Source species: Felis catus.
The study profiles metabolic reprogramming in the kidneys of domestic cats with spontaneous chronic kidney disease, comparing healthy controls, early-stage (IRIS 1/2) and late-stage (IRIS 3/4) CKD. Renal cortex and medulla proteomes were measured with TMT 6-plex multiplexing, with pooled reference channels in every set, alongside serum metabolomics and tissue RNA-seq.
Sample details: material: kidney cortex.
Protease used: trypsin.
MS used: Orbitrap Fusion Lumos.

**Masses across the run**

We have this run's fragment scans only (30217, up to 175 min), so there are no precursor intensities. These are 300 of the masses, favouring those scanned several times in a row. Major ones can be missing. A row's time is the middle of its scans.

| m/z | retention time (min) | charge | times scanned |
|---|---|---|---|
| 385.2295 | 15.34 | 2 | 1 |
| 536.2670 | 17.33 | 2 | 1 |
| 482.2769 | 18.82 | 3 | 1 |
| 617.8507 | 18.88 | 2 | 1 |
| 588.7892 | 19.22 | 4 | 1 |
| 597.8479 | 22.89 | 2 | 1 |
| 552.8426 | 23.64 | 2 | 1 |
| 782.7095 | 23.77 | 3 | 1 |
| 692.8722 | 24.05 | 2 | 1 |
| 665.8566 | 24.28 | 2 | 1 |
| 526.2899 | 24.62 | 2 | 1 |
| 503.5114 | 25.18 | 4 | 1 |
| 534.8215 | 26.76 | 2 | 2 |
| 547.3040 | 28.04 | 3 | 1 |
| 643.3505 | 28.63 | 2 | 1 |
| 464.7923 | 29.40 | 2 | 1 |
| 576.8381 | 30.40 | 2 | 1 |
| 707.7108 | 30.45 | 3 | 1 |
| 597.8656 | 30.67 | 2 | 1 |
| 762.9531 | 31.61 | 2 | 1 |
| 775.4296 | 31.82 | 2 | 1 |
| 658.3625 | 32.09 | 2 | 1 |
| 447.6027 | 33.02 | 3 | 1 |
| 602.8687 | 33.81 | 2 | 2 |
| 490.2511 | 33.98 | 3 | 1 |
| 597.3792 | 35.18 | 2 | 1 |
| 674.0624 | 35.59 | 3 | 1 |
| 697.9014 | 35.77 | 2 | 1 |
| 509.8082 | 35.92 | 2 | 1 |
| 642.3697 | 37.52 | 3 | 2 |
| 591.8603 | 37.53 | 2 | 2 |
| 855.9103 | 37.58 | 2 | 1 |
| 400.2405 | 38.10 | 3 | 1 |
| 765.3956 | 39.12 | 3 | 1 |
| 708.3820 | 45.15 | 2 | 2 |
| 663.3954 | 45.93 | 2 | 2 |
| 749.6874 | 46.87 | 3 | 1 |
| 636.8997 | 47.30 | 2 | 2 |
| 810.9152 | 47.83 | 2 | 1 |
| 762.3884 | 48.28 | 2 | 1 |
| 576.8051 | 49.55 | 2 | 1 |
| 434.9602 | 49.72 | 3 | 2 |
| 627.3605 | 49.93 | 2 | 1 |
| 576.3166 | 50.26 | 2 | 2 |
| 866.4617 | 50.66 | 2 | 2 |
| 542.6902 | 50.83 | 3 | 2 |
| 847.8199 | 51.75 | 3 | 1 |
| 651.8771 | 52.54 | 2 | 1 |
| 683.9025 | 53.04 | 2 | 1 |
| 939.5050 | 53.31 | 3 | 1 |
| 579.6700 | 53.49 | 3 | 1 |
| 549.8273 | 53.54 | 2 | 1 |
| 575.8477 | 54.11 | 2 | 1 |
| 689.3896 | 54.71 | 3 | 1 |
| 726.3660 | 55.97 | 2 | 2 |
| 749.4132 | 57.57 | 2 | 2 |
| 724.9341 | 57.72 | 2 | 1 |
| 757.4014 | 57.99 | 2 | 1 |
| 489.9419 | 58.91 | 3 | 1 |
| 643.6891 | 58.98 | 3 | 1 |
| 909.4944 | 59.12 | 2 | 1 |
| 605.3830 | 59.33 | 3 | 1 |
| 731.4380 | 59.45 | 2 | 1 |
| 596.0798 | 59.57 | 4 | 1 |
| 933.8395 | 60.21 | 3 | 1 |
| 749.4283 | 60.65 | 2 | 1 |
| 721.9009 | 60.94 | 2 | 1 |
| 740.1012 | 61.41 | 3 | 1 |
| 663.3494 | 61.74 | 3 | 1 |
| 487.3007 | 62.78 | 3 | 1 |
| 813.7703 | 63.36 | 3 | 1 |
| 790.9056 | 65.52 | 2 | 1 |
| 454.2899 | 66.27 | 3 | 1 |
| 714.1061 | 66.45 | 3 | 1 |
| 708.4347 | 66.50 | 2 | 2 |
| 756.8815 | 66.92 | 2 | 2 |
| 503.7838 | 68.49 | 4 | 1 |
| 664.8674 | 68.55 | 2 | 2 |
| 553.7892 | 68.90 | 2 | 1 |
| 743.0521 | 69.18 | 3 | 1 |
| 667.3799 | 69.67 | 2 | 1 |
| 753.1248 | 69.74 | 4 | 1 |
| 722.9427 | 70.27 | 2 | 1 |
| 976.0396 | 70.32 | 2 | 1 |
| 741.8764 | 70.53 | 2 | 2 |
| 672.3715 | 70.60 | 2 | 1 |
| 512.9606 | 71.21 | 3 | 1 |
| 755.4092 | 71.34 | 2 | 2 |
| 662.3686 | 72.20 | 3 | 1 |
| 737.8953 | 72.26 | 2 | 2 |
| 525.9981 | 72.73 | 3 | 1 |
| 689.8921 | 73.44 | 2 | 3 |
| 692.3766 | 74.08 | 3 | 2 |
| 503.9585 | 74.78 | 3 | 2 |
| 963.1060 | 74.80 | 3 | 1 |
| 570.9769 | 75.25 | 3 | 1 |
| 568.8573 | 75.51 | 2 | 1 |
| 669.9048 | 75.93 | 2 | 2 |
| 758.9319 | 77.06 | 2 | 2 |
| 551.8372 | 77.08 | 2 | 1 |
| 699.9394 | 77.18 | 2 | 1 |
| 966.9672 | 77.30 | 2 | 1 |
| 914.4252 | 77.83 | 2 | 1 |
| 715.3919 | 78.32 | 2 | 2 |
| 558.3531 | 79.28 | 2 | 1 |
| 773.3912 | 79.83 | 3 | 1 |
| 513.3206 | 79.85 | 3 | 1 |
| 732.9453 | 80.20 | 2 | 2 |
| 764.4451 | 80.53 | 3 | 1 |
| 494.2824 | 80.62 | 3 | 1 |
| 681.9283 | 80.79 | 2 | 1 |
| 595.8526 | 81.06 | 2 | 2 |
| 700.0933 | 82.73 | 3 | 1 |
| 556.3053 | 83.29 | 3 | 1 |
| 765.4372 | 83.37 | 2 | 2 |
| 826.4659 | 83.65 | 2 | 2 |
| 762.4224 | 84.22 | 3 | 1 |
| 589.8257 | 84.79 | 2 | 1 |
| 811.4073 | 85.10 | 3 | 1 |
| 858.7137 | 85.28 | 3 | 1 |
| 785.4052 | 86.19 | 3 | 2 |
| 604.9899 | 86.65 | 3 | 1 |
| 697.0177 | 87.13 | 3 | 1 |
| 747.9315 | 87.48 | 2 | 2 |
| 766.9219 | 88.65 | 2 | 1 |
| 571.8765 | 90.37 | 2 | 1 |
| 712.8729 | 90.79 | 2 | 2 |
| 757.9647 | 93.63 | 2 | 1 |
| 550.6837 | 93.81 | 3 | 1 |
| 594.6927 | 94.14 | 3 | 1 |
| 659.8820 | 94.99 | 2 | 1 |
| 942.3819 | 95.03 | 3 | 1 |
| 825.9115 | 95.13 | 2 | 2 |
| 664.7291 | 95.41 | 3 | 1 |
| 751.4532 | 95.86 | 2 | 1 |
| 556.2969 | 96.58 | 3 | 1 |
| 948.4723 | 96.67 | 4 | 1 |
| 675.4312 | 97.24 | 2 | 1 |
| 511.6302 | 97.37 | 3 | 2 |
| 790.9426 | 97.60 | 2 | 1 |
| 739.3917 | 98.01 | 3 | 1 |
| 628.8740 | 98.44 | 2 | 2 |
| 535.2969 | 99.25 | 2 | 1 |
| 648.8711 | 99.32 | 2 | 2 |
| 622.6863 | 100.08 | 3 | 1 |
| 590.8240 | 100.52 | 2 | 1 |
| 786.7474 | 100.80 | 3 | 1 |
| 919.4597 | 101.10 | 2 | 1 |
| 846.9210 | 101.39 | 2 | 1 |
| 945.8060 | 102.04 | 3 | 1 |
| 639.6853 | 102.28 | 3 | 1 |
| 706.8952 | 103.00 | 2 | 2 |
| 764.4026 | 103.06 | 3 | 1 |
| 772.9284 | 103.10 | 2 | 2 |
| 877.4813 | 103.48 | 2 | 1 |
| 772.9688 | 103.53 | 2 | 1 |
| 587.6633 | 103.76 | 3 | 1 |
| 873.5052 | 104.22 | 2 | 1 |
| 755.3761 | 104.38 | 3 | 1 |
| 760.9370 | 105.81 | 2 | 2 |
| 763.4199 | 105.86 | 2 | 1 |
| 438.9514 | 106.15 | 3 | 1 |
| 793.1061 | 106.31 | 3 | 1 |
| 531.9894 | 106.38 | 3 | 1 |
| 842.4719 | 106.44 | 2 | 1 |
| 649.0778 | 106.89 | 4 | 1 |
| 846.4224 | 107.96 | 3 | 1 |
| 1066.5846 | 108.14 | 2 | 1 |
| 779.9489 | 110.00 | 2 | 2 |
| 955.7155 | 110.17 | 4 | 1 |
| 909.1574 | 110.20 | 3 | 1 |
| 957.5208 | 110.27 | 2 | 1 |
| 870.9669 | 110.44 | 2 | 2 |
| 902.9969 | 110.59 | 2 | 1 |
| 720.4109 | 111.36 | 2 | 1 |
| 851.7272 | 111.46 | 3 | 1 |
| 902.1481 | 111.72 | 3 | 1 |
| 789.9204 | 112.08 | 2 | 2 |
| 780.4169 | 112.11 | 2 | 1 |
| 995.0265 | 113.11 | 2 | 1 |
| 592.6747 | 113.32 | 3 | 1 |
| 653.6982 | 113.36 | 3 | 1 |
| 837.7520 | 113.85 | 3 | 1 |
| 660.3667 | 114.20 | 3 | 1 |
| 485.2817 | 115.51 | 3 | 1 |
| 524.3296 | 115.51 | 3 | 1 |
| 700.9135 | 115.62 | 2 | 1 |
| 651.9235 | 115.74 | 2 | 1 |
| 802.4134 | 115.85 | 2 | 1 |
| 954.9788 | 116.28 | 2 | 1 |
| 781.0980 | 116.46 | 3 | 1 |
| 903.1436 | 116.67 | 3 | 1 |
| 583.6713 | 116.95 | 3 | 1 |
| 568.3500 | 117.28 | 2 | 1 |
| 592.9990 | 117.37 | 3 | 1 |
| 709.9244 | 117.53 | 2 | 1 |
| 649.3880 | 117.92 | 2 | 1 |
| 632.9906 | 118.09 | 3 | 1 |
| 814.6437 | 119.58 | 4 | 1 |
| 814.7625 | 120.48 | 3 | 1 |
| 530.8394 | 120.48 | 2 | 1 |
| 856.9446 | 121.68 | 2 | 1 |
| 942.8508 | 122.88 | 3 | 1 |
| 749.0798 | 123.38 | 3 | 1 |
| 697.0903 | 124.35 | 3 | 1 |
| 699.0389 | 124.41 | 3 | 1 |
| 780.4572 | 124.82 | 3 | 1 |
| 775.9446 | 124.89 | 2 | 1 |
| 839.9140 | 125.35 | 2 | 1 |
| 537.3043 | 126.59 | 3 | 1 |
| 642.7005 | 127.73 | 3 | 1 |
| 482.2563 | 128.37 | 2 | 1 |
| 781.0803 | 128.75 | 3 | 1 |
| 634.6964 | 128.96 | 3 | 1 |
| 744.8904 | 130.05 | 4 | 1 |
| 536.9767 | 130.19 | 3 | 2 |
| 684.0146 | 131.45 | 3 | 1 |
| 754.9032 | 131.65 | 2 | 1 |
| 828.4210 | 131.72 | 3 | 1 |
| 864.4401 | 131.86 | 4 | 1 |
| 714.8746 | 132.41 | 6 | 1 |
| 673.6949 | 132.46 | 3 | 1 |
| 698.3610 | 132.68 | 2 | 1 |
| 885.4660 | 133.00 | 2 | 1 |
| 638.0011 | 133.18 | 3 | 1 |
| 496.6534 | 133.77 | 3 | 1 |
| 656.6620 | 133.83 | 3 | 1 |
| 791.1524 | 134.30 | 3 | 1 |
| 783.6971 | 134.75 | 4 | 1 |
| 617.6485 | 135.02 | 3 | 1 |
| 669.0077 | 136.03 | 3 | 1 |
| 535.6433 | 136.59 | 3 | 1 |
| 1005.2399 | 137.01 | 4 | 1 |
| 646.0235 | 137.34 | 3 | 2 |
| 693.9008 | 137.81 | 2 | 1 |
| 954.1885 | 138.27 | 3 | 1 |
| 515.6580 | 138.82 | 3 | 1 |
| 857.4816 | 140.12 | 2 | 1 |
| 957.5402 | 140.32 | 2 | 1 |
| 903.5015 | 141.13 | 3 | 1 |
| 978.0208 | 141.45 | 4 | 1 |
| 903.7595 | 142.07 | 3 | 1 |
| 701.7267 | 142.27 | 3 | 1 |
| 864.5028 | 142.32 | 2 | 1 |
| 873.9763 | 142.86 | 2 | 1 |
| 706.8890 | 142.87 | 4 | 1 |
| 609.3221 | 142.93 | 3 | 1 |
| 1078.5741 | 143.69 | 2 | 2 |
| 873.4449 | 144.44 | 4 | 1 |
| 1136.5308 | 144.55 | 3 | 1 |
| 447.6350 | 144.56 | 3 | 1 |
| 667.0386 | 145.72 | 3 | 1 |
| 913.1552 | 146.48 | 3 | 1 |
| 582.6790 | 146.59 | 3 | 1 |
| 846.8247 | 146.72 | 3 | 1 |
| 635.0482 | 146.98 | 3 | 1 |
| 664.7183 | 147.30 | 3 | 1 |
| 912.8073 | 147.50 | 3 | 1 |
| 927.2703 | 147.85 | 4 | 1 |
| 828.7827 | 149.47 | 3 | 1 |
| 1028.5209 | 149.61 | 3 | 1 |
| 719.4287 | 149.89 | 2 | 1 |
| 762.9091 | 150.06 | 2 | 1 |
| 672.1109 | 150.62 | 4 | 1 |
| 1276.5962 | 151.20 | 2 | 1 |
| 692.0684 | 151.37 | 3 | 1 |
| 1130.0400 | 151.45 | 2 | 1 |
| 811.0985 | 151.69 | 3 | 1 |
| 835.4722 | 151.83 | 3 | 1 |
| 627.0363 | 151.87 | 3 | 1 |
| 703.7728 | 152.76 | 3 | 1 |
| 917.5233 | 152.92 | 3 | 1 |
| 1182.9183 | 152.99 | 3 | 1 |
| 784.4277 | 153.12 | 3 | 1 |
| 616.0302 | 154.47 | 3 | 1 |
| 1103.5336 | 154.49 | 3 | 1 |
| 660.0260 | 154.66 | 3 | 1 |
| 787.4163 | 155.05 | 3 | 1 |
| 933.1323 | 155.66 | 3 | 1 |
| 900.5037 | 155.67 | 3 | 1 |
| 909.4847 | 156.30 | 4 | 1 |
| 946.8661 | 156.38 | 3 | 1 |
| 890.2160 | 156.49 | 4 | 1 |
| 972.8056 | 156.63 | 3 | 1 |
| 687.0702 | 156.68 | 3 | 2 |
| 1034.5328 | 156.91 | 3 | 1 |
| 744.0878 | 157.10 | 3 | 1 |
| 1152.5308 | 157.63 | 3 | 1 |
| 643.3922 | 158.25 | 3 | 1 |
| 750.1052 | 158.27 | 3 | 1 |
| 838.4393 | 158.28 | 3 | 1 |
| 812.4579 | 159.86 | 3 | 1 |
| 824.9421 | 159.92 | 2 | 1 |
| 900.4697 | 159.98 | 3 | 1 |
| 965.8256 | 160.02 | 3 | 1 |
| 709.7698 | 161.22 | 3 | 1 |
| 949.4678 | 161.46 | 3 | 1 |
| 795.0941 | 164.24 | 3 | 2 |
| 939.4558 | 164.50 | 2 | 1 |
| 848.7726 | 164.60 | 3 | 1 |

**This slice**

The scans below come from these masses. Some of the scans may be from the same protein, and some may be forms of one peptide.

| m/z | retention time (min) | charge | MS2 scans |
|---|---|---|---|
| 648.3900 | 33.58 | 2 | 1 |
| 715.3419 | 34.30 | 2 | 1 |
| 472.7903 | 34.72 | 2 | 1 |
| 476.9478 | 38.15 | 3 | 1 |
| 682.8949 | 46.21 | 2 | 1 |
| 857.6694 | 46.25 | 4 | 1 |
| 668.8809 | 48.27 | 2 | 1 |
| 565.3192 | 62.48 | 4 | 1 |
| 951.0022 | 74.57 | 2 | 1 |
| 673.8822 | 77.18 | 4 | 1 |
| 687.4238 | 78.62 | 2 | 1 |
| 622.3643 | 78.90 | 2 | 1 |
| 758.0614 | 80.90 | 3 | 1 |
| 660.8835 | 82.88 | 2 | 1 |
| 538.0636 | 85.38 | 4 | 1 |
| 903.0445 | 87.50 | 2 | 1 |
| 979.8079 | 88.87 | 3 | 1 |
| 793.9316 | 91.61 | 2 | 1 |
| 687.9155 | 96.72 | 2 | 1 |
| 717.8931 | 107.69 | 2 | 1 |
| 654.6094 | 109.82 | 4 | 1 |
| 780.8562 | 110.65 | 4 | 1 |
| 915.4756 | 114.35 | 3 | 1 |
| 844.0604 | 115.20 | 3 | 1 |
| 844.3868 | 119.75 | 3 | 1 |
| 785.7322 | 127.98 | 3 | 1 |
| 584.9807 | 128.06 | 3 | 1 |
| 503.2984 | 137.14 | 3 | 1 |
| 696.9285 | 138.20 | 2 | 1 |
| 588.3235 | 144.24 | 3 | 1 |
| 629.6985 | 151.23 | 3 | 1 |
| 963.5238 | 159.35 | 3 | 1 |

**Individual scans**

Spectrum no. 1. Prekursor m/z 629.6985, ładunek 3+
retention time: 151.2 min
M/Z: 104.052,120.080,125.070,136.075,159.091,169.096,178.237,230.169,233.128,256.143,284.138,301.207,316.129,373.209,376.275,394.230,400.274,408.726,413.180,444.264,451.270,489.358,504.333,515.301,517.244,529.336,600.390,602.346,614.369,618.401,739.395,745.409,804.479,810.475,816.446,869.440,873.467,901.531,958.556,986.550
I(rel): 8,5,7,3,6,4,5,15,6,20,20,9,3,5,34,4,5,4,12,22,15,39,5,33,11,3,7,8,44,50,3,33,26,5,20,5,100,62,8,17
Peak annotations: -
Interpretation: no peptide assigned

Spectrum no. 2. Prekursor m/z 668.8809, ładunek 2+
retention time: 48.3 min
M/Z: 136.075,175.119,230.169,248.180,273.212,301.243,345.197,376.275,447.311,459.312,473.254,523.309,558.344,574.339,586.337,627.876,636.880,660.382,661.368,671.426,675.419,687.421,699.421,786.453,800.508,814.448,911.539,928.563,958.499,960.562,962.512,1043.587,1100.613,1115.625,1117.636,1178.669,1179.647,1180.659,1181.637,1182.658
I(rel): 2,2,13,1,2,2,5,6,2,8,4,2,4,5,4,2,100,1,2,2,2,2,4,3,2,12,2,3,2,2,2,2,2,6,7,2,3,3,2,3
Peak annotations: 636.880 -> prec-CH4SO++, 230.169 -> cleaved tag, 814.448 -> b5, 459.312 -> y2-CH4SO, 376.275 -> y1, 345.197 -> b1, 574.339 -> y3-CH4SO, 473.254 -> b2, 699.421 -> b4, 586.337 -> b3, 558.344 -> a3, 786.453 -> a5, 928.563 -> y6-CH4SO, 687.421 -> y4-CH4SO, 523.309 -> y2, 671.426 -> a4, 800.508 -> y5-CH4SO
Interpretation: [+229.1629]-DQLIDM[+15.9949]K[+229.1629] - near certain
From: Fibrinogen alpha chain (FGA, A0ABI7Z0H7)

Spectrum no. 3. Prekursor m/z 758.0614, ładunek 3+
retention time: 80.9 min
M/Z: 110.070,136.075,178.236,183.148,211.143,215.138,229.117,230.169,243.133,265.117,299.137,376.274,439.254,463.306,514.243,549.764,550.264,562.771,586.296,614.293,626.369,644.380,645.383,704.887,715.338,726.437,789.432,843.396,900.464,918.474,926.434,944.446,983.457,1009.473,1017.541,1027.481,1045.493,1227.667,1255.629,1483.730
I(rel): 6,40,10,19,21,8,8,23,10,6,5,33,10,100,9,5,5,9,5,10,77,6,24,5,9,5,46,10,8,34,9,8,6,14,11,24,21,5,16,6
Peak annotations: 463.306 -> y2, 626.369 -> y3, 789.432 -> y4, 136.075 -> imm Y, 918.474 -> y5, 376.274 -> y1, 1027.481 -> b9-H2O, 230.169 -> cleaved tag, 1045.493 -> b9, 211.143 -> PL internal, 183.148 -> PL-CO internal, 1255.629 -> b11, 1017.541 -> y6, 439.254 -> PLVE internal, 243.133 -> b2, 614.293 -> b5, 843.396 -> b7, 562.771 -> b10-H2O++, 715.338 -> b6, 514.243 -> b9-H2O++, 926.434 -> b8-H2O, 215.138 -> a2, 944.446 -> b8, 229.117 -> VE internal, 900.464 -> y5-H2O, 110.070 -> imm H, 1483.730 -> b13, 586.296 -> a5, 1227.667 -> y8
Interpretation: LEAYHTQTTPLVEYYSK[+229.1629] - near certain
From: Adenylate kinase 2, mitochondrial (AK2, A0ABI8AP21)

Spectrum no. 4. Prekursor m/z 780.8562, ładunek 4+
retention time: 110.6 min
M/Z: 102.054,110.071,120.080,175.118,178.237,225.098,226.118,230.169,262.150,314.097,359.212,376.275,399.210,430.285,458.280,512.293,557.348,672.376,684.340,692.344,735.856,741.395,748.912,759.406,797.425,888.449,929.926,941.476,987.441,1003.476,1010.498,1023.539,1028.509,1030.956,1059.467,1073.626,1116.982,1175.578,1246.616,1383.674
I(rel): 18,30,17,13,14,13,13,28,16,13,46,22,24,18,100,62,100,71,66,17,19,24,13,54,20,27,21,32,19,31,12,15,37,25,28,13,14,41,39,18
Peak annotations: 458.280 -> b2, 557.348 -> b3, 672.376 -> b4, 684.340 -> y6, 512.293 -> y4, 759.406 -> b5, 359.212 -> b1, 1175.578 -> y11, 1246.616 -> y12, 1028.509 -> y10, 941.476 -> y9, 1003.476 -> b7, 110.071 -> imm H, 1059.467 -> y20++, 230.169 -> cleaved tag, 888.449 -> b6, 1030.956 -> y19++, 399.210 -> y3, 741.395 -> b5-H2O, 929.926 -> y17++, 797.425 -> y7, 735.856 -> y14++, 987.441 -> y18++, 430.285 -> a2, 102.054 -> imm E, 1383.674 -> y13, 692.344 -> y13++, 120.080 -> imm F, 262.150 -> y2, 1116.982 -> y21++, 175.118 -> y1, 225.098 -> SH internal, 1010.498 -> y10-H2O
Interpretation: [+229.1629]-EVVN[+0.9840]SEDGSDC[+57.0215]DLSHAFSGSLGDLHSR - near certain
From: Fibrinogen alpha chain (FGA, A0ABI7Z0H7)

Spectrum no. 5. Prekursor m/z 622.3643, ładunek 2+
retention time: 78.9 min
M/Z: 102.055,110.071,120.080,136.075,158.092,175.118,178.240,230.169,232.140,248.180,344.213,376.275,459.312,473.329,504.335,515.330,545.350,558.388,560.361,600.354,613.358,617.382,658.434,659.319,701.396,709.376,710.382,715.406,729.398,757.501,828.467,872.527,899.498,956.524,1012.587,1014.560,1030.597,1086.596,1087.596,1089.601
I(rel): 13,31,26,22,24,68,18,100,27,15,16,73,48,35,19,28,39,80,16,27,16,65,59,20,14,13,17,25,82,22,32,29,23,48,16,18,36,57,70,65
Peak annotations: 230.169 -> cleaved tag, 729.398 -> b5, 175.118 -> y1, 956.524 -> b8, 828.467 -> b6, 515.330 -> y5, 600.354 -> b4, 715.406 -> y7, 158.092 -> y1-NH3, 899.498 -> b7, 613.358 -> prec-H2O++, 102.055 -> imm E
Interpretation: [+229.1629]-GLEAEVAGLR - near certain
From: Myosin heavy chain 14 (MYH14, A0ABI8A7B1)

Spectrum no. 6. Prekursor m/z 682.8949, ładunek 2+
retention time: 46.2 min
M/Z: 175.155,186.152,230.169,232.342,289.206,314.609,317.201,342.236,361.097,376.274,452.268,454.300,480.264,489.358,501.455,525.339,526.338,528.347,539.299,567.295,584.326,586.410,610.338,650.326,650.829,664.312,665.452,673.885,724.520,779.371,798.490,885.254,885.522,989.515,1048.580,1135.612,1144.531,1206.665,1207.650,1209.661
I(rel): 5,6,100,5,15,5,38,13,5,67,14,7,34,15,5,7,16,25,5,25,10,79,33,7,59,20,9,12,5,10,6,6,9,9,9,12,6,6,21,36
Peak annotations: 230.169 -> cleaved tag, 586.410 -> y3, 376.274 -> y1, 317.201 -> b1, 480.264 -> b2, 567.295 -> b3, 664.312 -> b4-H2O, 289.206 -> a1, 489.358 -> y2, 452.268 -> a2, 342.236 -> y4++, 673.885 -> prec-H2O++, 779.371 -> b5, 885.522 -> y6, 989.515 -> b7, 665.452 -> y4-H2O, 1048.580 -> y7, 798.490 -> y5, 539.299 -> a3
Interpretation: [+229.1629]-SYSDPPLK[+229.1629] - near certain
From: RRM domain-containing protein (HNRNPF, A0ABI7WIR5)

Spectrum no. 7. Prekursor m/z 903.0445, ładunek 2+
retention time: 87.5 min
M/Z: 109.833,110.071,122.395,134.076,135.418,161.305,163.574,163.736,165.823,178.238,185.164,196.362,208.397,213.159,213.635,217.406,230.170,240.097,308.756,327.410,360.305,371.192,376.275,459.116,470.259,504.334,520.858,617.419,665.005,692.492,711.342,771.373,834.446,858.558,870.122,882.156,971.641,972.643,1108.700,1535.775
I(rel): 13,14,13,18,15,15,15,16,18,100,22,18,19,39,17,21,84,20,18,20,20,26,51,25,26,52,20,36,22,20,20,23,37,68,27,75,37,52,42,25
Peak annotations: 230.170 -> cleaved tag, 858.558 -> y5, 504.334 -> y2, 376.275 -> y1, 1108.700 -> y7, 213.159 -> b2, 834.446 -> b7, 971.641 -> y6, 617.419 -> y3, 371.192 -> LEQ internal, 470.259 -> b4, 185.164 -> a2, 110.071 -> imm H
Interpretation: VLEQVQHIQLLQK[+229.1629] - near certain
From: Fibrinogen alpha chain (FGA, A0ABI7Z0H7)

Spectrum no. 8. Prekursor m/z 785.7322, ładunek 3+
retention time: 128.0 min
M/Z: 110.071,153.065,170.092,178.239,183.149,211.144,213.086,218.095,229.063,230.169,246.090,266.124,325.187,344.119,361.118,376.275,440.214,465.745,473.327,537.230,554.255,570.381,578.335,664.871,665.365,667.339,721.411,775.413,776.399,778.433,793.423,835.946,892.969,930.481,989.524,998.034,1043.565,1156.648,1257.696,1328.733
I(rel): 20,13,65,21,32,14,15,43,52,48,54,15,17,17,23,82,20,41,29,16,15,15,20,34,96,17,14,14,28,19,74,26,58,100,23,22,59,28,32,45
Peak annotations: -
Interpretation: no confident match

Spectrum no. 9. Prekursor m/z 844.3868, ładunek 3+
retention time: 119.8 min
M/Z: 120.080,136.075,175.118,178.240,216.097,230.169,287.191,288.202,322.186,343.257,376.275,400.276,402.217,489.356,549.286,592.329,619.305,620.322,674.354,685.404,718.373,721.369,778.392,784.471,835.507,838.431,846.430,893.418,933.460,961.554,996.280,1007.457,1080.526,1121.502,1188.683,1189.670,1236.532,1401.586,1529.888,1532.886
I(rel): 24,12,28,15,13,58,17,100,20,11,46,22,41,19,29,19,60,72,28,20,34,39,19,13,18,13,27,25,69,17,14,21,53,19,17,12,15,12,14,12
Peak annotations: 288.202 -> y2, 620.322 -> b4, 933.460 -> y8, 619.305 -> y5, 230.169 -> cleaved tag, 1080.526 -> y9, 402.217 -> b2, 721.369 -> b5, 718.373 -> y6, 549.286 -> b3, 175.118 -> y1, 846.430 -> y7, 893.418 -> b7, 120.080 -> imm F, 1007.457 -> b8, 1121.502 -> b9, 778.392 -> b6, 592.329 -> a4, 287.191 -> b1, 1236.532 -> b10, 216.097 -> NT internal
Interpretation: [+229.1629]-GDFATGN[+0.9840]NNDNTFSQVSEDLR - very likely
From: Fibrinogen alpha chain (FGA, A0ABI7Z0H7)

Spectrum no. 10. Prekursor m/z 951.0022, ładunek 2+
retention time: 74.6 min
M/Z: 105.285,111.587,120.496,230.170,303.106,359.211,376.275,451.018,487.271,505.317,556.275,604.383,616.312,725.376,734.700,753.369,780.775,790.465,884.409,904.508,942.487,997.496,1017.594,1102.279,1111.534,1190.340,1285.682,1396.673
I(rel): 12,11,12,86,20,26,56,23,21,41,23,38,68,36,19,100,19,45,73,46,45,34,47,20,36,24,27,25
Peak annotations: 753.369 -> b4, 230.170 -> cleaved tag, 884.409 -> b5, 616.312 -> b3, 376.275 -> y1, 1017.594 -> y6, 904.508 -> y5, 790.465 -> y4, 942.487 -> prec-NH3++, 505.317 -> y2, 604.383 -> y3, 725.376 -> a4, 1111.534 -> b7, 997.496 -> b6, 1285.682 -> y8, 359.211 -> b1, 1396.673 -> b9, 556.275 -> b7++, 487.271 -> b2
Interpretation: [+229.1629]-EQEHMINWVEK[+229.1629] - near certain
From: ATP synthase subunit b (ATP5PB, A0ABI7Z181)

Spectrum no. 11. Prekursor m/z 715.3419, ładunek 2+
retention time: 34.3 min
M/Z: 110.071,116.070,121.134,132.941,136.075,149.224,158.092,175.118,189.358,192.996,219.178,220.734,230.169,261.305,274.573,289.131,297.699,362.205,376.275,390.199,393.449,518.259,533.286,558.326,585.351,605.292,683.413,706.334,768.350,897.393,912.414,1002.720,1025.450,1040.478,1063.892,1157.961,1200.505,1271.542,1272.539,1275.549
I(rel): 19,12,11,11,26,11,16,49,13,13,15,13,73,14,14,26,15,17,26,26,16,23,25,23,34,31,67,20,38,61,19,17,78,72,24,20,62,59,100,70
Peak annotations: 1025.450 -> b7, 230.169 -> cleaved tag, 1040.478 -> y9, 897.393 -> b6, 175.118 -> y1, 768.350 -> b5, 605.292 -> b4, 390.199 -> b1, 136.075 -> imm Y, 289.131 -> y2-NH3, 533.286 -> y4, 518.259 -> b3, 706.334 -> prec-H2O++, 912.414 -> y7, 362.205 -> a1, 158.092 -> y1-NH3
Interpretation: [+229.1629]-C[+57.0215]GASYEQVMR - near certain
From: thioredoxin-disulfide reductase (NADPH) (TXNRD2, A0ABI7ZHH9)

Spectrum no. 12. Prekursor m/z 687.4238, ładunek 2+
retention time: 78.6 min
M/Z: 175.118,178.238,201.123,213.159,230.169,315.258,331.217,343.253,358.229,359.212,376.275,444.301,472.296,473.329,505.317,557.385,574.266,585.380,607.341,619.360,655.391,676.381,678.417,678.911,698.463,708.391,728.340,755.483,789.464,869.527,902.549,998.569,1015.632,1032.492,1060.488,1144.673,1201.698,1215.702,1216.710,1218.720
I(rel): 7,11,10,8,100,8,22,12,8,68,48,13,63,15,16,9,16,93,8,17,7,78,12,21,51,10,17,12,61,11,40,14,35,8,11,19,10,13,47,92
Peak annotations: 230.169 -> cleaved tag, 585.380 -> b3, 676.381 -> y4, 359.212 -> b1, 472.296 -> b2, 789.464 -> y5, 698.463 -> b4, 376.275 -> y1, 902.549 -> y6, 1015.632 -> y7, 331.217 -> a1, 678.911 -> prec-NH3++, 619.360 -> y3, 505.317 -> y2, 998.569 -> b7, 444.301 -> a2, 755.483 -> b5, 678.417 -> prec-H2O++, 869.527 -> b6, 557.385 -> a3
Interpretation: [+229.1629]-ELLIGNEK[+229.1629] - near certain
From: Fibrinogen alpha chain (FGA, A0ABI7Z0H7)

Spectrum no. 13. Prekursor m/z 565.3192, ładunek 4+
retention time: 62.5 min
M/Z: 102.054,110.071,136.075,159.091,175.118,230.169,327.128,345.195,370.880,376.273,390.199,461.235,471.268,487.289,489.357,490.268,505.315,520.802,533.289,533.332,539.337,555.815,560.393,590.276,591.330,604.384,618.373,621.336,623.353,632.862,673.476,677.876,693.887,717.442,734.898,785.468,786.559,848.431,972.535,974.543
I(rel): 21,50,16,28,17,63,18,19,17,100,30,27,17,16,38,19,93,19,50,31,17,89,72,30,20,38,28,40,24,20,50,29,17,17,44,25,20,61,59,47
Relative to scan 10, the neutral mass is about 357.26 Da heavier. The peaks in common include scan 10's y1, y2 and y3. Shifted by that mass, divided by the ion's charge: scan 10's b7++ to 734.898 (b8++ here).
Peak annotations: 376.273 -> y1, 505.315 -> y2, 555.815 -> b5++, 230.169 -> cleaved tag, 110.071 -> imm H, 734.898 -> b8++, 621.336 -> b6++, 604.384 -> y3, 677.876 -> b7++, 159.091 -> imm W, 102.054 -> imm E, 490.268 -> b8+++, 370.880 -> b5+++, 487.289 -> b4++
Interpretation: [+229.1629]-K[+229.1629]EQEHMINWVEK[+229.1629] - near certain
From: ATP synthase subunit b (ATP5PB, A0ABI7Z181)

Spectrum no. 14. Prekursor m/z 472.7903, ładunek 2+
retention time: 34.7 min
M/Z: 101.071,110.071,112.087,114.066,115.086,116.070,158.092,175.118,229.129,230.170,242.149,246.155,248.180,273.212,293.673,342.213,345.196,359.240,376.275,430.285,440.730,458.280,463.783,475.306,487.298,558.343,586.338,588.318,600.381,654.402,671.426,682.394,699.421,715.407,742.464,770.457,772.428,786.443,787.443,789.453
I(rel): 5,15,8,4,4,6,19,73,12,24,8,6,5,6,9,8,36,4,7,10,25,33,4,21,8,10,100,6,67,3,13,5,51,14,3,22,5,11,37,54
Peak annotations: -
Interpretation: unknown

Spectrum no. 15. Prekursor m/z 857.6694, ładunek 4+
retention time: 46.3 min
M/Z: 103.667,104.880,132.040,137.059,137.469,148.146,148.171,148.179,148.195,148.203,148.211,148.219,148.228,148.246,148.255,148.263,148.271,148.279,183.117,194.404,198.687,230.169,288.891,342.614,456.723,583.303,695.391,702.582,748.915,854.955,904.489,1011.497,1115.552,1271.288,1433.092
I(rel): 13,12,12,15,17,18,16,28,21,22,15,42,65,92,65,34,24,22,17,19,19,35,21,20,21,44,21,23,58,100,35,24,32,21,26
Peak annotations: 854.955 -> y13++, 748.915 -> y11++, 583.303 -> b3, 904.489 -> y14++, 230.169 -> cleaved tag, 1115.552 -> y17++, 456.723 -> b6++
Interpretation: [+229.1629]-HTDTNNQSAC[+57.0215]FDVPDQK[+229.1629]PVSTPPEER - very likely
From: BAT2 N-terminal domain-containing protein (PRRC2C, A0ABI7WD04)

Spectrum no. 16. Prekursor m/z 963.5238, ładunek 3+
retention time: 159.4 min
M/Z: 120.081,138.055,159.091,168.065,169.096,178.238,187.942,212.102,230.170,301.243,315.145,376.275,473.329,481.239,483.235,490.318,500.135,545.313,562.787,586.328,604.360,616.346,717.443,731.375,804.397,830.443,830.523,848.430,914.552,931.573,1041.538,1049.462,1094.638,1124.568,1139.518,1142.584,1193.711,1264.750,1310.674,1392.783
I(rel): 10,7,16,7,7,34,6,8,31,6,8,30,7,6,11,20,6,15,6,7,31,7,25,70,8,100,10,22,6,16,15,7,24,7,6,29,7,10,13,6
Peak annotations: 830.443 -> b6, 731.375 -> b5, 604.360 -> y3, 230.170 -> cleaved tag, 376.275 -> y1, 1142.584 -> b9, 717.443 -> y4, 1094.638 -> y7, 490.318 -> y2, 159.091 -> imm W, 931.573 -> y6, 545.313 -> b3, 1041.538 -> b8, 1310.674 -> b11, 483.235 -> PAWQ internal, 1264.750 -> y9, 830.523 -> y5, 212.102 -> PN internal, 315.145 -> WQ internal, 1124.568 -> b9-H2O, 169.096 -> PA internal, 616.346 -> b4, 1193.711 -> y8, 481.239 -> PNTPA internal, 301.243 -> a1, 914.552 -> y6-NH3
Interpretation: [+229.1629]-VTDADVPNTPAWQAVYTILNNK[+229.1629] - near certain
From: Cadherin-1 (CDH1, A0ABI7W4I5)

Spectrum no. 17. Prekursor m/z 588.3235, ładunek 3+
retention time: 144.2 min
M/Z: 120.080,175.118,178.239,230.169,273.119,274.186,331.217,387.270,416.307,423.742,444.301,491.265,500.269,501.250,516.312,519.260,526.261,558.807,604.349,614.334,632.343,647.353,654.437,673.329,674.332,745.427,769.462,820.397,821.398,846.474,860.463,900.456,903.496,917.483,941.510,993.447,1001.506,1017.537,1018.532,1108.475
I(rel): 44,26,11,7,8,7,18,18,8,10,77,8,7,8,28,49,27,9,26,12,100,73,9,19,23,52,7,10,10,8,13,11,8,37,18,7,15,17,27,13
Peak annotations: 632.343 -> b4, 647.353 -> y5, 745.427 -> b5, 519.260 -> b3, 917.483 -> y8, 516.312 -> y4, 1018.532 -> y9, 175.118 -> y1, 604.349 -> a4, 387.270 -> y3, 1017.537 -> b8, 1001.506 -> y9-NH3, 860.463 -> y7, 614.334 -> b4-H2O, 900.456 -> y8-NH3, 846.474 -> b6, 491.265 -> a3, 501.250 -> b3-H2O, 903.496 -> b7, 273.119 -> TGN internal, 274.186 -> y2, 230.169 -> cleaved tag
Interpretation: [+229.1629]-DSSLLTGNVMELVR - near certain
From: Fibrinogen alpha chain (FGA, A0ABI7Z0H7)

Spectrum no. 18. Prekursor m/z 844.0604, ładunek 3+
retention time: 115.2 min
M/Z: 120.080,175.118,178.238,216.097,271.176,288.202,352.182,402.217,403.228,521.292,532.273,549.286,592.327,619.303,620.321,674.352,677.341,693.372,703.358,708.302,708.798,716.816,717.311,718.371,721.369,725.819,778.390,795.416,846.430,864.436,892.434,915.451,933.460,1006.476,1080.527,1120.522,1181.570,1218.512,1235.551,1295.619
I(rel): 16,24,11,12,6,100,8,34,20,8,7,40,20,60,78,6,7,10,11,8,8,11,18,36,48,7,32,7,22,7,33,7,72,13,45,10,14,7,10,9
Compared with scan 9, this peptide measures about 0.98 Da lighter. Recurring here: scan 9's b6, y1, y2, y5, y6, y7, y8 and y9. Shifted by that mass: scan 9's b7 to 892.434, b8 to 1006.476, b9 to 1120.522, b10 to 1235.551.
Peak annotations: 288.202 -> y2, 620.321 -> b4, 933.460 -> y8, 619.303 -> y5, 721.369 -> b5, 1080.527 -> y9, 549.286 -> b3, 718.371 -> y6, 402.217 -> b2, 892.434 -> b7, 778.390 -> b6, 175.118 -> y1, 846.430 -> y7, 403.228 -> y3, 592.327 -> a4, 120.080 -> imm F, 1181.570 -> y10, 1006.476 -> b8, 216.097 -> NT internal, 703.358 -> b5-H2O, 1120.522 -> b9, 1235.551 -> b10, 693.372 -> a5, 1295.619 -> y11, 521.292 -> a3, 915.451 -> y8-H2O, 532.273 -> y4, 864.436 -> a7, 1218.512 -> b10-NH3, 271.176 -> y2-NH3
Interpretation: [+229.1629]-GDFATGNNNDNTFSQVSEDLR - near certain
From: Fibrinogen alpha chain (FGA, A0ABI7Z0H7)

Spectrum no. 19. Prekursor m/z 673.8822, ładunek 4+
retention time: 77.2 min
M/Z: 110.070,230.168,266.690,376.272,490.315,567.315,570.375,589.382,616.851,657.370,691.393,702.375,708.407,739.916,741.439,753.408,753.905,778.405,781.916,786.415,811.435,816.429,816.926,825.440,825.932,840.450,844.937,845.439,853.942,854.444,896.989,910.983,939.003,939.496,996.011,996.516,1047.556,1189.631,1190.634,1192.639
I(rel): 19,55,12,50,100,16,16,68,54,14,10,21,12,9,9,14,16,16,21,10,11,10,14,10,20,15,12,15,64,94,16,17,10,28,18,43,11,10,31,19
Peak annotations: 490.315 -> y2, 854.444 -> b14++ isotope, 589.382 -> y3, 853.942 -> b14++, 230.168 -> cleaved tag, 616.851 -> b9++, 376.272 -> y1, 781.916 -> b12++, 110.070 -> imm H, 996.011 -> b17++, 567.315 -> b8++, 753.905 -> b11++ isotope, 845.439 -> b14-NH3++, 753.408 -> b11++, 816.926 -> b13-NH3++, 844.937 -> b14-H2O++, 825.440 -> b13++, 939.003 -> b16++, 816.429 -> b13-H2O++
Interpretation: [+229.1629]-TNHRPQVAVIC[+57.0215]GSGLGNLVNK[+229.1629] - near certain
From: Purine nucleoside phosphorylase (PNP, A0ABI7XWD4)

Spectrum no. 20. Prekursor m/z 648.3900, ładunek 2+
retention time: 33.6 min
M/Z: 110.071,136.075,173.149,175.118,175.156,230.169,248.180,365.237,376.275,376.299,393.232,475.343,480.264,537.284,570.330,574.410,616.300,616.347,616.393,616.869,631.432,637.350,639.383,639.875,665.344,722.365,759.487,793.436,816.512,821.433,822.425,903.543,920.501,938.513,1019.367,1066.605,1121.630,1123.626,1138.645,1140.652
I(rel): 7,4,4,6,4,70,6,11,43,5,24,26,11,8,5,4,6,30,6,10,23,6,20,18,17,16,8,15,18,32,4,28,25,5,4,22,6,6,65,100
Peak annotations: 230.169 -> cleaved tag, 376.275 -> y1, 821.433 -> b6, 903.543 -> y7, 475.343 -> y2, 920.501 -> b7, 393.232 -> b1, 631.432 -> y4, 639.383 -> prec-H2O++, 816.512 -> y6, 639.875 -> prec-NH3++, 665.344 -> b4, 722.365 -> b5, 793.436 -> a6, 365.237 -> a1, 480.264 -> b2, 537.284 -> b3, 759.487 -> y5, 637.350 -> a4, 136.075 -> imm Y, 574.410 -> y3
Interpretation: [+229.1629]-YSGQGVVK[+229.1629] - near certain
From: WD repeat domain 1 (WDR1, A0ABI7ZXA9)

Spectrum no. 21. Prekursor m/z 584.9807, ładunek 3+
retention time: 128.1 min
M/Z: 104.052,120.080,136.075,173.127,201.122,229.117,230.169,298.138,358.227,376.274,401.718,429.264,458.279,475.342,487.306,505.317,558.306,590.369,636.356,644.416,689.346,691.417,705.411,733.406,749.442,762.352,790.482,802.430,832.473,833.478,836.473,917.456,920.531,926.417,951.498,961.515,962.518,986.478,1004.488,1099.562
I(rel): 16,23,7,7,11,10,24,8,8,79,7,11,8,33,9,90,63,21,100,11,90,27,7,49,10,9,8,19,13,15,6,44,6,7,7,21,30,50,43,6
Peak annotations: 636.356 -> y3, 689.346 -> b4, 505.317 -> y2, 376.274 -> y1, 558.306 -> b3, 986.478 -> b7-H2O, 917.456 -> b6, 1004.488 -> b7, 230.169 -> cleaved tag, 802.430 -> b5, 104.052 -> imm M, 201.122 -> SL internal, 429.264 -> b2, 229.117 -> LD internal, 749.442 -> y4, 487.306 -> y2-H2O, 358.227 -> b1, 951.498 -> y6, 173.127 -> SL-CO internal, 836.473 -> y5, 1099.562 -> b8-H2O
Interpretation: [+229.1629]-QAEMLDSLMEK[+229.1629] - near certain
From: Adenylate kinase 2, mitochondrial (AK2, A0ABI8AP21)
Probable co-eluting peptide: [+229.1629]-DLQFVEVTDVK[+229.1629], 3+, precursor 584.34. Ions: 458.279 -> b2, 475.342 -> y2, 590.369 -> y3, 691.417 -> y4, 733.406 -> b4, 790.482 -> y5, 832.473 -> b5, 961.515 -> b6

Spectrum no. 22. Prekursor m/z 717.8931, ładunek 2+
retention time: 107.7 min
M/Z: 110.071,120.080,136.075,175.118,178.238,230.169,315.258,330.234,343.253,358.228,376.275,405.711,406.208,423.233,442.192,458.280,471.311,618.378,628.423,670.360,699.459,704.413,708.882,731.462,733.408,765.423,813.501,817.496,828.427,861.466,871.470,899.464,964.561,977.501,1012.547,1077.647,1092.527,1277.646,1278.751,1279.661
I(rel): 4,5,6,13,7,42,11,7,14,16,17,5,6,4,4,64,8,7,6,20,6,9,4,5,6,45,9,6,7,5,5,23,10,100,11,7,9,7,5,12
Peak annotations: 977.501 -> y9, 458.280 -> b2, 765.423 -> y7, 230.169 -> cleaved tag, 899.464 -> b7, 670.360 -> b4, 343.253 -> b1, 175.118 -> y1, 1012.547 -> b8, 315.258 -> a1, 1092.527 -> y10, 828.427 -> b6, 406.208 -> y3-NH3, 120.080 -> imm F, 871.470 -> a7, 442.192 -> PDTGA internal, 708.882 -> prec-H2O++, 423.233 -> y3
Interpretation: [+229.1629]-IDPDTGAIFTR - near certain
From: Cadherin-1 (CDH1, A0ABI7W4I5)

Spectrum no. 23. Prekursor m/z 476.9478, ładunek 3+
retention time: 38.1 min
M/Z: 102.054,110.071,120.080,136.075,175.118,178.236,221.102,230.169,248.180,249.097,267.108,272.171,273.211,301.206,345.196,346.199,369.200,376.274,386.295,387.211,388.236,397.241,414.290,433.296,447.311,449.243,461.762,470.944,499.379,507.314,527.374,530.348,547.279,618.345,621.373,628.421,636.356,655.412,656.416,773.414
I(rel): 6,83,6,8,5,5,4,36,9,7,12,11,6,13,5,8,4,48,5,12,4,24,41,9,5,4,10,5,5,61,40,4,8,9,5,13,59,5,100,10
Peak annotations: 656.416 -> b4, 110.071 -> imm H, 507.314 -> y2, 636.356 -> y3, 376.274 -> y1, 414.290 -> b2, 527.374 -> b3, 230.169 -> cleaved tag, 397.241 -> b5++, 628.421 -> a4, 301.206 -> b1, 387.211 -> y4++, 267.108 -> EH internal, 461.762 -> b6++, 773.414 -> y4, 618.345 -> y3-H2O, 249.097 -> EH-H2O internal, 102.054 -> imm E, 273.211 -> a1, 499.379 -> a3, 386.295 -> a2, 470.944 -> prec-H2O+++, 388.236 -> b5-H2O++
Interpretation: [+229.1629]-ALIEHEMK[+229.1629] - near certain
From: palmitoyl-protein hydrolase (LYPLA2, A0ABI8AN39)

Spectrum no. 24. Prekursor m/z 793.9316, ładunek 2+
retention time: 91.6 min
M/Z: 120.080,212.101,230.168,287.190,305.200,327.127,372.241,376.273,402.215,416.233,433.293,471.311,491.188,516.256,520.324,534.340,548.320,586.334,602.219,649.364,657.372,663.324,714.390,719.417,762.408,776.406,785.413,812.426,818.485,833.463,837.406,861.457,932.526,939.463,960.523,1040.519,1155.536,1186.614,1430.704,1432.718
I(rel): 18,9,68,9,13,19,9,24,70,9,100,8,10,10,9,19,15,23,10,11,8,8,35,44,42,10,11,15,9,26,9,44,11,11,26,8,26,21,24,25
Peak annotations: 433.293 -> y2, 402.215 -> b2, 230.168 -> cleaved tag, 376.273 -> y1, 120.080 -> imm F, 939.463 -> b6, 785.413 -> prec-NH3++, 776.406 -> b5, 516.256 -> b3, 287.190 -> b1, 1040.519 -> b7, 663.324 -> b4
Interpretation: [+229.1629]-GN[+0.9840]NFLYTNGK[+229.1629] - very likely
From: WD repeat domain 1 (WDR1, A0ABI7ZXA9)

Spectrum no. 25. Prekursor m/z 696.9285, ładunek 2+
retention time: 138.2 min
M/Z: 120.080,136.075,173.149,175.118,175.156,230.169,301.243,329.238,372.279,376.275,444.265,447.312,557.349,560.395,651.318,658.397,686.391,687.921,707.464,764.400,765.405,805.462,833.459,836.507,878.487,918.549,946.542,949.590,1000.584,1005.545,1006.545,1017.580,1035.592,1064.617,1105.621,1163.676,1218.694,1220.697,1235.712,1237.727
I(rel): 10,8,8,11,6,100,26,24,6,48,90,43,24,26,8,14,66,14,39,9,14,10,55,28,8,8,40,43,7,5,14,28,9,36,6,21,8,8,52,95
Peak annotations: 230.169 -> cleaved tag, 444.265 -> b2, 686.391 -> b4, 833.459 -> b5, 376.275 -> y1, 949.590 -> y6, 447.312 -> y2, 946.542 -> b6, 707.464 -> y4, 1064.617 -> y7, 836.507 -> y5, 1017.580 -> b7, 301.243 -> a1, 560.395 -> y3, 329.238 -> b1, 557.349 -> b3, 687.921 -> prec-H2O++, 658.397 -> a4, 805.462 -> a5, 120.080 -> imm F, 918.549 -> a6
Interpretation: [+229.1629]-VDLEFLAK[+229.1629] - near certain
From: a variant or close relative of Transitional endoplasmic reticulum ATPase (VCP, A0ABI7XMA1)

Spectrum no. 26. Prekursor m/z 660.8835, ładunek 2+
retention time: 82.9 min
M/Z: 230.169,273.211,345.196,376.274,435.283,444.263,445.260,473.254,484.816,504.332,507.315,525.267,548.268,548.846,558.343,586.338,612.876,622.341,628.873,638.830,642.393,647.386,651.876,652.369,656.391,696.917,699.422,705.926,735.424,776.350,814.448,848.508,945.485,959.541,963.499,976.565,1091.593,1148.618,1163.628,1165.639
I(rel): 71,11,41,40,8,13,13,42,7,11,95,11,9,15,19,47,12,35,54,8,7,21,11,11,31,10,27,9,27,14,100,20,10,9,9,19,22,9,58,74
Against scan 2, this peptide measures about 15.99 Da lighter. Recurring here: that scan's b1, b2, b3, b4, b5 and y1. Shifted by that mass: that scan's y2 to 507.315.
Peak annotations: 814.448 -> b5, 507.315 -> y2, 230.169 -> cleaved tag, 586.338 -> b3, 473.254 -> b2, 345.196 -> b1, 376.274 -> y1, 622.341 -> y3, 735.424 -> y4, 699.422 -> b4, 848.508 -> y5, 976.565 -> y6, 558.343 -> a3, 445.260 -> a2, 651.876 -> prec-H2O++, 652.369 -> prec-NH3++, 945.485 -> b6, 959.541 -> y6-NH3
Interpretation: [+229.1629]-DQLIDMK[+229.1629] - near certain
From: Fibrinogen alpha chain (FGA, A0ABI7Z0H7)

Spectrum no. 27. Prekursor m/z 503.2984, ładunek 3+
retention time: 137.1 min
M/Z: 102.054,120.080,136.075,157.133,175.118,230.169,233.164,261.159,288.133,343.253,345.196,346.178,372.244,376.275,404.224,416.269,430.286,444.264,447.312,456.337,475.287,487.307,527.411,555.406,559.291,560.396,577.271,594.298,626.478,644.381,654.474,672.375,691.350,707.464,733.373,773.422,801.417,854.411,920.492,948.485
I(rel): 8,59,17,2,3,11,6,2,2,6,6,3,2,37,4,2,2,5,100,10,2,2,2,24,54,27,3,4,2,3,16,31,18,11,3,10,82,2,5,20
Against scan 25, the neutral mass is about 115.03 Da heavier. Shared peaks include scan 25's y1, y2, y3 and y4. Moved by the same mass: that scan's b1 to 444.264 (b2 here), b2 to 559.291 (b3 here), b3 to 672.375 (b4 here), b4 to 801.417 (b5 here), b5 to 948.485 (b6 here).
Peak annotations: 447.312 -> y2, 801.417 -> b5, 120.080 -> imm F, 559.291 -> b3, 376.275 -> y1, 672.375 -> b4, 560.396 -> y3, 948.485 -> b6, 230.169 -> cleaved tag, 707.464 -> y4, 773.422 -> a5, 102.054 -> imm E, 345.196 -> b1, 233.164 -> FL-CO internal, 920.492 -> a6, 444.264 -> b2, 644.381 -> a4, 416.269 -> a2, 430.286 -> y2-NH3, 261.159 -> FL internal
Interpretation: [+229.1629]-DVDLEFLAK[+229.1629] - near certain
From: a variant or close relative of Transitional endoplasmic reticulum ATPase (VCP, A0ABI7XMA1)

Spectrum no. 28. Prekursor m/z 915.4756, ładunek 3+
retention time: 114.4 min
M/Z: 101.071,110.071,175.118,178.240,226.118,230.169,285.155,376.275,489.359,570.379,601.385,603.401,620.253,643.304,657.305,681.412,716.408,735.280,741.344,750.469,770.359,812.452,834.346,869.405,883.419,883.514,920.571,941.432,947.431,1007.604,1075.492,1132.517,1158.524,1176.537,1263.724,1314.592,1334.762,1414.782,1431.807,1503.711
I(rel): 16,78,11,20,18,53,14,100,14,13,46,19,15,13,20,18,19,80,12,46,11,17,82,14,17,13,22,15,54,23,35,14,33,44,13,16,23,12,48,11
Peak annotations: 376.275 -> y1, 834.346 -> b5, 735.280 -> b4, 110.071 -> imm H, 947.431 -> b6, 230.169 -> cleaved tag, 1431.807 -> y12, 750.469 -> y4, 1176.537 -> b8, 1075.492 -> b7, 1158.524 -> b8-H2O, 1334.762 -> y11, 1007.604 -> y7, 920.571 -> y6, 657.305 -> b9++, 603.401 -> y3, 716.408 -> y12++, 226.118 -> PAG internal, 101.071 -> imm Q, 620.253 -> b3, 941.432 -> b16++, 489.359 -> y2, 869.405 -> b14++, 1263.724 -> y10, 1414.782 -> y12-NH3, 741.344 -> b11++
Interpretation: [+229.1629]-DC[+57.0215]DDVLQTHPAGAQSGIFNIK[+229.1629] - near certain
From: Fibrinogen alpha chain (FGA, A0ABI7Z0H7)

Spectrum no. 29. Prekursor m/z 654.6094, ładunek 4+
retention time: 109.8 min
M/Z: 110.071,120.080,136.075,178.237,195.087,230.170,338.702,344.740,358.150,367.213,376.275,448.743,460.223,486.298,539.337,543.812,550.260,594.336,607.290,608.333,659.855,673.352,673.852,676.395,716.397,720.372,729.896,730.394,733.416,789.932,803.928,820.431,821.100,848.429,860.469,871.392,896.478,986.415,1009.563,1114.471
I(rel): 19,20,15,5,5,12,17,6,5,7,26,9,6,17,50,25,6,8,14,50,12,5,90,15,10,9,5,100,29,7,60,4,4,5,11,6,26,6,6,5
Peak annotations: 730.394 -> b9++, 673.852 -> b8++, 803.928 -> b10++, 539.337 -> y2, 608.333 -> b7++, 733.416 -> y4, 896.478 -> y5, 376.275 -> y1, 543.812 -> b6++, 120.080 -> imm F, 110.071 -> imm H, 486.298 -> b5++, 338.702 -> y3++, 136.075 -> imm Y, 676.395 -> y3, 230.170 -> cleaved tag, 860.469 -> b11++, 716.397 -> y4-NH3, 448.743 -> y5++, 367.213 -> y4++, 344.740 -> b2++, 1009.563 -> y6, 358.150 -> YGH internal, 195.087 -> GH internal
Interpretation: [+229.1629]-TK[+229.1629]PADDEMLFIYGHYK[+229.1629] - near certain
From: Acyl-CoA-binding protein (REEP5, A0ABI7WN12)

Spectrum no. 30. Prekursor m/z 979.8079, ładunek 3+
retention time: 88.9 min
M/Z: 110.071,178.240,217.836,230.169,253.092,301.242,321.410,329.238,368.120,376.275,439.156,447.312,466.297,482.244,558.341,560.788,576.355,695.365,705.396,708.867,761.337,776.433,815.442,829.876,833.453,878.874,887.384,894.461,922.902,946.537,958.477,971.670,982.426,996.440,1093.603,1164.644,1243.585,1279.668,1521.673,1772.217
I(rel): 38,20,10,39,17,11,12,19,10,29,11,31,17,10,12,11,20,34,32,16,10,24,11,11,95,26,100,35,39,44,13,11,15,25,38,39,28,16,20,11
Peak annotations: 887.384 -> b13++, 833.453 -> y6, 946.537 -> y7, 230.169 -> cleaved tag, 922.902 -> b14++, 1164.644 -> y9, 110.071 -> imm H, 1093.603 -> y8, 894.461 -> b6, 695.365 -> b4, 705.396 -> y4, 447.312 -> y2, 376.275 -> y1, 1243.585 -> b9, 878.874 -> b13-NH3++, 996.440 -> b15++, 776.433 -> y5, 576.355 -> y3, 1521.673 -> b11, 329.238 -> b1, 253.092 -> DH internal, 466.297 -> b2, 1279.668 -> y10, 708.867 -> y11++, 558.341 -> y3-H2O, 815.442 -> y6-H2O, 301.242 -> a1, 439.156 -> DHDA internal, 829.876 -> b12++, 482.244 -> b7-H2O++, 761.337 -> b11++, 368.120 -> DHD internal
Interpretation: [+229.1629]-VHNDAQSFDYDHDAFLGAEEAK[+229.1629] - near certain
From: Calumenin (CALU, A0ABI7WYY8)

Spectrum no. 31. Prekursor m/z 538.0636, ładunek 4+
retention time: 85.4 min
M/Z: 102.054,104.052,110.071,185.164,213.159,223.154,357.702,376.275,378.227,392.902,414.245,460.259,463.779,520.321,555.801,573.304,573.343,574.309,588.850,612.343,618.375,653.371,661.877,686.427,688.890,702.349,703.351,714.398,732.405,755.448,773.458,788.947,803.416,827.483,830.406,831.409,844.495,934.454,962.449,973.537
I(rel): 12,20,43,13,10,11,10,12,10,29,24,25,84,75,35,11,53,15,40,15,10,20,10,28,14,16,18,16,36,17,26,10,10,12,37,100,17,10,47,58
Peak annotations: 463.779 -> y9++, 520.321 -> y10++, 973.537 -> b7, 573.343 -> b3, 110.071 -> imm H, 588.850 -> y11++, 732.405 -> y14++, 555.801 -> b8++, 392.902 -> y11+++, 686.427 -> b4, 773.458 -> b5, 460.259 -> b2, 414.245 -> y8++, 653.371 -> y12++, 755.448 -> b5-H2O, 844.495 -> b6, 714.398 -> y7, 612.343 -> b9++, 688.890 -> y13++, 185.164 -> IV-CO internal, 827.483 -> y8, 102.054 -> imm E, 357.702 -> y7++, 213.159 -> IV internal, 661.877 -> b10++, 788.947 -> y15++
Interpretation: [+229.1629]-ETLLSAEHIVIATGGRPR - near certain
From: thioredoxin-disulfide reductase (NADPH) (TXNRD2, A0ABI7ZHH9)

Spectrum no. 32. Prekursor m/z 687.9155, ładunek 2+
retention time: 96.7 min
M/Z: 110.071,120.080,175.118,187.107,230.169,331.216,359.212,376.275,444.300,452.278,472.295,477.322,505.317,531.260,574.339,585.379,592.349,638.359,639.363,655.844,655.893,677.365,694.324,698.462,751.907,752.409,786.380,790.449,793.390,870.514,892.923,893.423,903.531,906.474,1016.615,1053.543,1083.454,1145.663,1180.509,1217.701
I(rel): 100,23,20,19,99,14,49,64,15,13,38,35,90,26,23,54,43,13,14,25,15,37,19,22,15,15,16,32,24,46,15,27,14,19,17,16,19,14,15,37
Against scan 12, this peptide measures about 0.98 Da heavier. Shared peaks include scan 12's b1, b2, b3, b4, y1 and y2. Shifted by that mass: scan 12's b6 to 870.514, y4 to 677.365, y5 to 790.449, y6 to 903.531, y7 to 1016.615.
Peak annotations: 230.169 -> cleaved tag, 505.317 -> y2, 376.275 -> y1, 585.379 -> b3, 359.212 -> b1, 870.514 -> b6, 472.295 -> b2, 677.365 -> y4, 790.449 -> y5, 698.462 -> b4, 1016.615 -> y7, 444.300 -> a2, 903.531 -> y6, 331.216 -> a1
Interpretation: [+229.1629]-ELLIGN[+0.9840]EK[+229.1629] - near certain
From: Fibrinogen alpha chain (FGA, A0ABI7Z0H7)

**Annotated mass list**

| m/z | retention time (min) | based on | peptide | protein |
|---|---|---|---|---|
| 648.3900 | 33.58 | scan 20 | [+229.1629]-YSGQGVVK[+229.1629] | WDR1 |
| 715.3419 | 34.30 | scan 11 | [+229.1629]-C[+57.0215]GASYEQVMR | TXNRD2 |
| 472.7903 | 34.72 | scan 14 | unlabelled | - |
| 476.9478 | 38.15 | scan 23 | [+229.1629]-ALIEHEMK[+229.1629] | LYPLA2 |
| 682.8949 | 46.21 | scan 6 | [+229.1629]-SYSDPPLK[+229.1629] | HNRNPF |
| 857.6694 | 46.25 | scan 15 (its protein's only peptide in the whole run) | [+229.1629]-HTDTNNQSAC[+57.0215]FDVPDQK[+229.1629]PVSTPPEER | PRRC2C (rests on one peptide) |
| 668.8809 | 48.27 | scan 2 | [+229.1629]-DQLIDM[+15.9949]K[+229.1629] | FGA |
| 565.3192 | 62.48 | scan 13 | [+229.1629]-K[+229.1629]EQEHMINWVEK[+229.1629] | ATP5PB |
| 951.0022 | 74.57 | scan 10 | [+229.1629]-EQEHMINWVEK[+229.1629] | ATP5PB |
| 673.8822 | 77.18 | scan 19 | [+229.1629]-TNHRPQVAVIC[+57.0215]GSGLGNLVNK[+229.1629] | PNP |
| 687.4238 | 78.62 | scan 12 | [+229.1629]-ELLIGNEK[+229.1629] | FGA |
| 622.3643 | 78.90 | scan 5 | [+229.1629]-GLEAEVAGLR | MYH14 |
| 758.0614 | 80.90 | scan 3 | LEAYHTQTTPLVEYYSK[+229.1629] | AK2 |
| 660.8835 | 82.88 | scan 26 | [+229.1629]-DQLIDMK[+229.1629] | FGA |
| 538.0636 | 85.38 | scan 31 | [+229.1629]-ETLLSAEHIVIATGGRPR | TXNRD2 |
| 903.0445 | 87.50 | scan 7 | VLEQVQHIQLLQK[+229.1629] | FGA |
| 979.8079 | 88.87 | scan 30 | [+229.1629]-VHNDAQSFDYDHDAFLGAEEAK[+229.1629] | CALU |
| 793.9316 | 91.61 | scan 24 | [+229.1629]-GN[+0.9840]NFLYTNGK[+229.1629] | WDR1 |
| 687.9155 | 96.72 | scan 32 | [+229.1629]-ELLIGN[+0.9840]EK[+229.1629] | FGA |
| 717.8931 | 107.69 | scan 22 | [+229.1629]-IDPDTGAIFTR | CDH1 |
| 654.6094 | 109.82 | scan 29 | [+229.1629]-TK[+229.1629]PADDEMLFIYGHYK[+229.1629] | REEP5 |
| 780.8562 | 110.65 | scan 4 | [+229.1629]-EVVN[+0.9840]SEDGSDC[+57.0215]DLSHAFSGSLGDLHSR | FGA |
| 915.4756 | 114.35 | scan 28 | [+229.1629]-DC[+57.0215]DDVLQTHPAGAQSGIFNIK[+229.1629] | FGA |
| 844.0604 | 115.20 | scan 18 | [+229.1629]-GDFATGNNNDNTFSQVSEDLR | FGA |
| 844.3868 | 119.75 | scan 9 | [+229.1629]-GDFATGN[+0.9840]NNDNTFSQVSEDLR | FGA |
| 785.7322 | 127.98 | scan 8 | unlabelled | - |
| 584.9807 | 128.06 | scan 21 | [+229.1629]-QAEMLDSLMEK[+229.1629] | AK2 |
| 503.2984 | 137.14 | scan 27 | [+229.1629]-DVDLEFLAK[+229.1629] | a variant or close relative of VCP |
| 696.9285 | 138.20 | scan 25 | [+229.1629]-VDLEFLAK[+229.1629] | a variant or close relative of VCP |
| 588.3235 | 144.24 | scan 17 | [+229.1629]-DSSLLTGNVMELVR | FGA |
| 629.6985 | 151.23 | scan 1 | unlabelled | - |
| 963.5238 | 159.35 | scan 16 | [+229.1629]-VTDADVPNTPAWQAVYTILNNK[+229.1629] | CDH1 |

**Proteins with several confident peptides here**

- Scans 2, 4, 7, 9, 12, 17, 18, 26, 28 and 32: 7 peptides of Fibrinogen alpha chain (FGA, A0ABI7Z0H7). These scans cover residues 101-135, 145-157, 161-167, 485-492, 525-551 and 662-682 of its 901 residues.
- Scans 3 and 21: 2 peptides of Adenylate kinase 2, mitochondrial (AK2, A0ABI8AP21). These scans cover residues 109-119 and 189-205 of its 302 residues.
- Scans 10 and 13: 2 peptides of ATP synthase subunit b (ATP5PB, A0ABI7Z181). These scans cover residues 240-251 of its 286 residues.
- Scans 11 and 31: 2 peptides of thioredoxin-disulfide reductase (NADPH) (TXNRD2, A0ABI7ZHH9). These scans cover residues 152-169 and 459-468 of its 498 residues.
- Scans 16 and 22: 2 peptides of Cadherin-1 (CDH1, A0ABI7W4I5). These scans cover residues 375-396 and 512-522 of its 860 residues.
- Scans 20 and 24: 2 peptides of WD repeat domain 1 (WDR1, A0ABI7ZXA9). These scans cover residues 29-38 and 398-405 of its 606 residues.
- Scans 25 and 27: 2 peptides of Transitional endoplasmic reticulum ATPase (VCP, A0ABI7XMA1) or of its close relatives.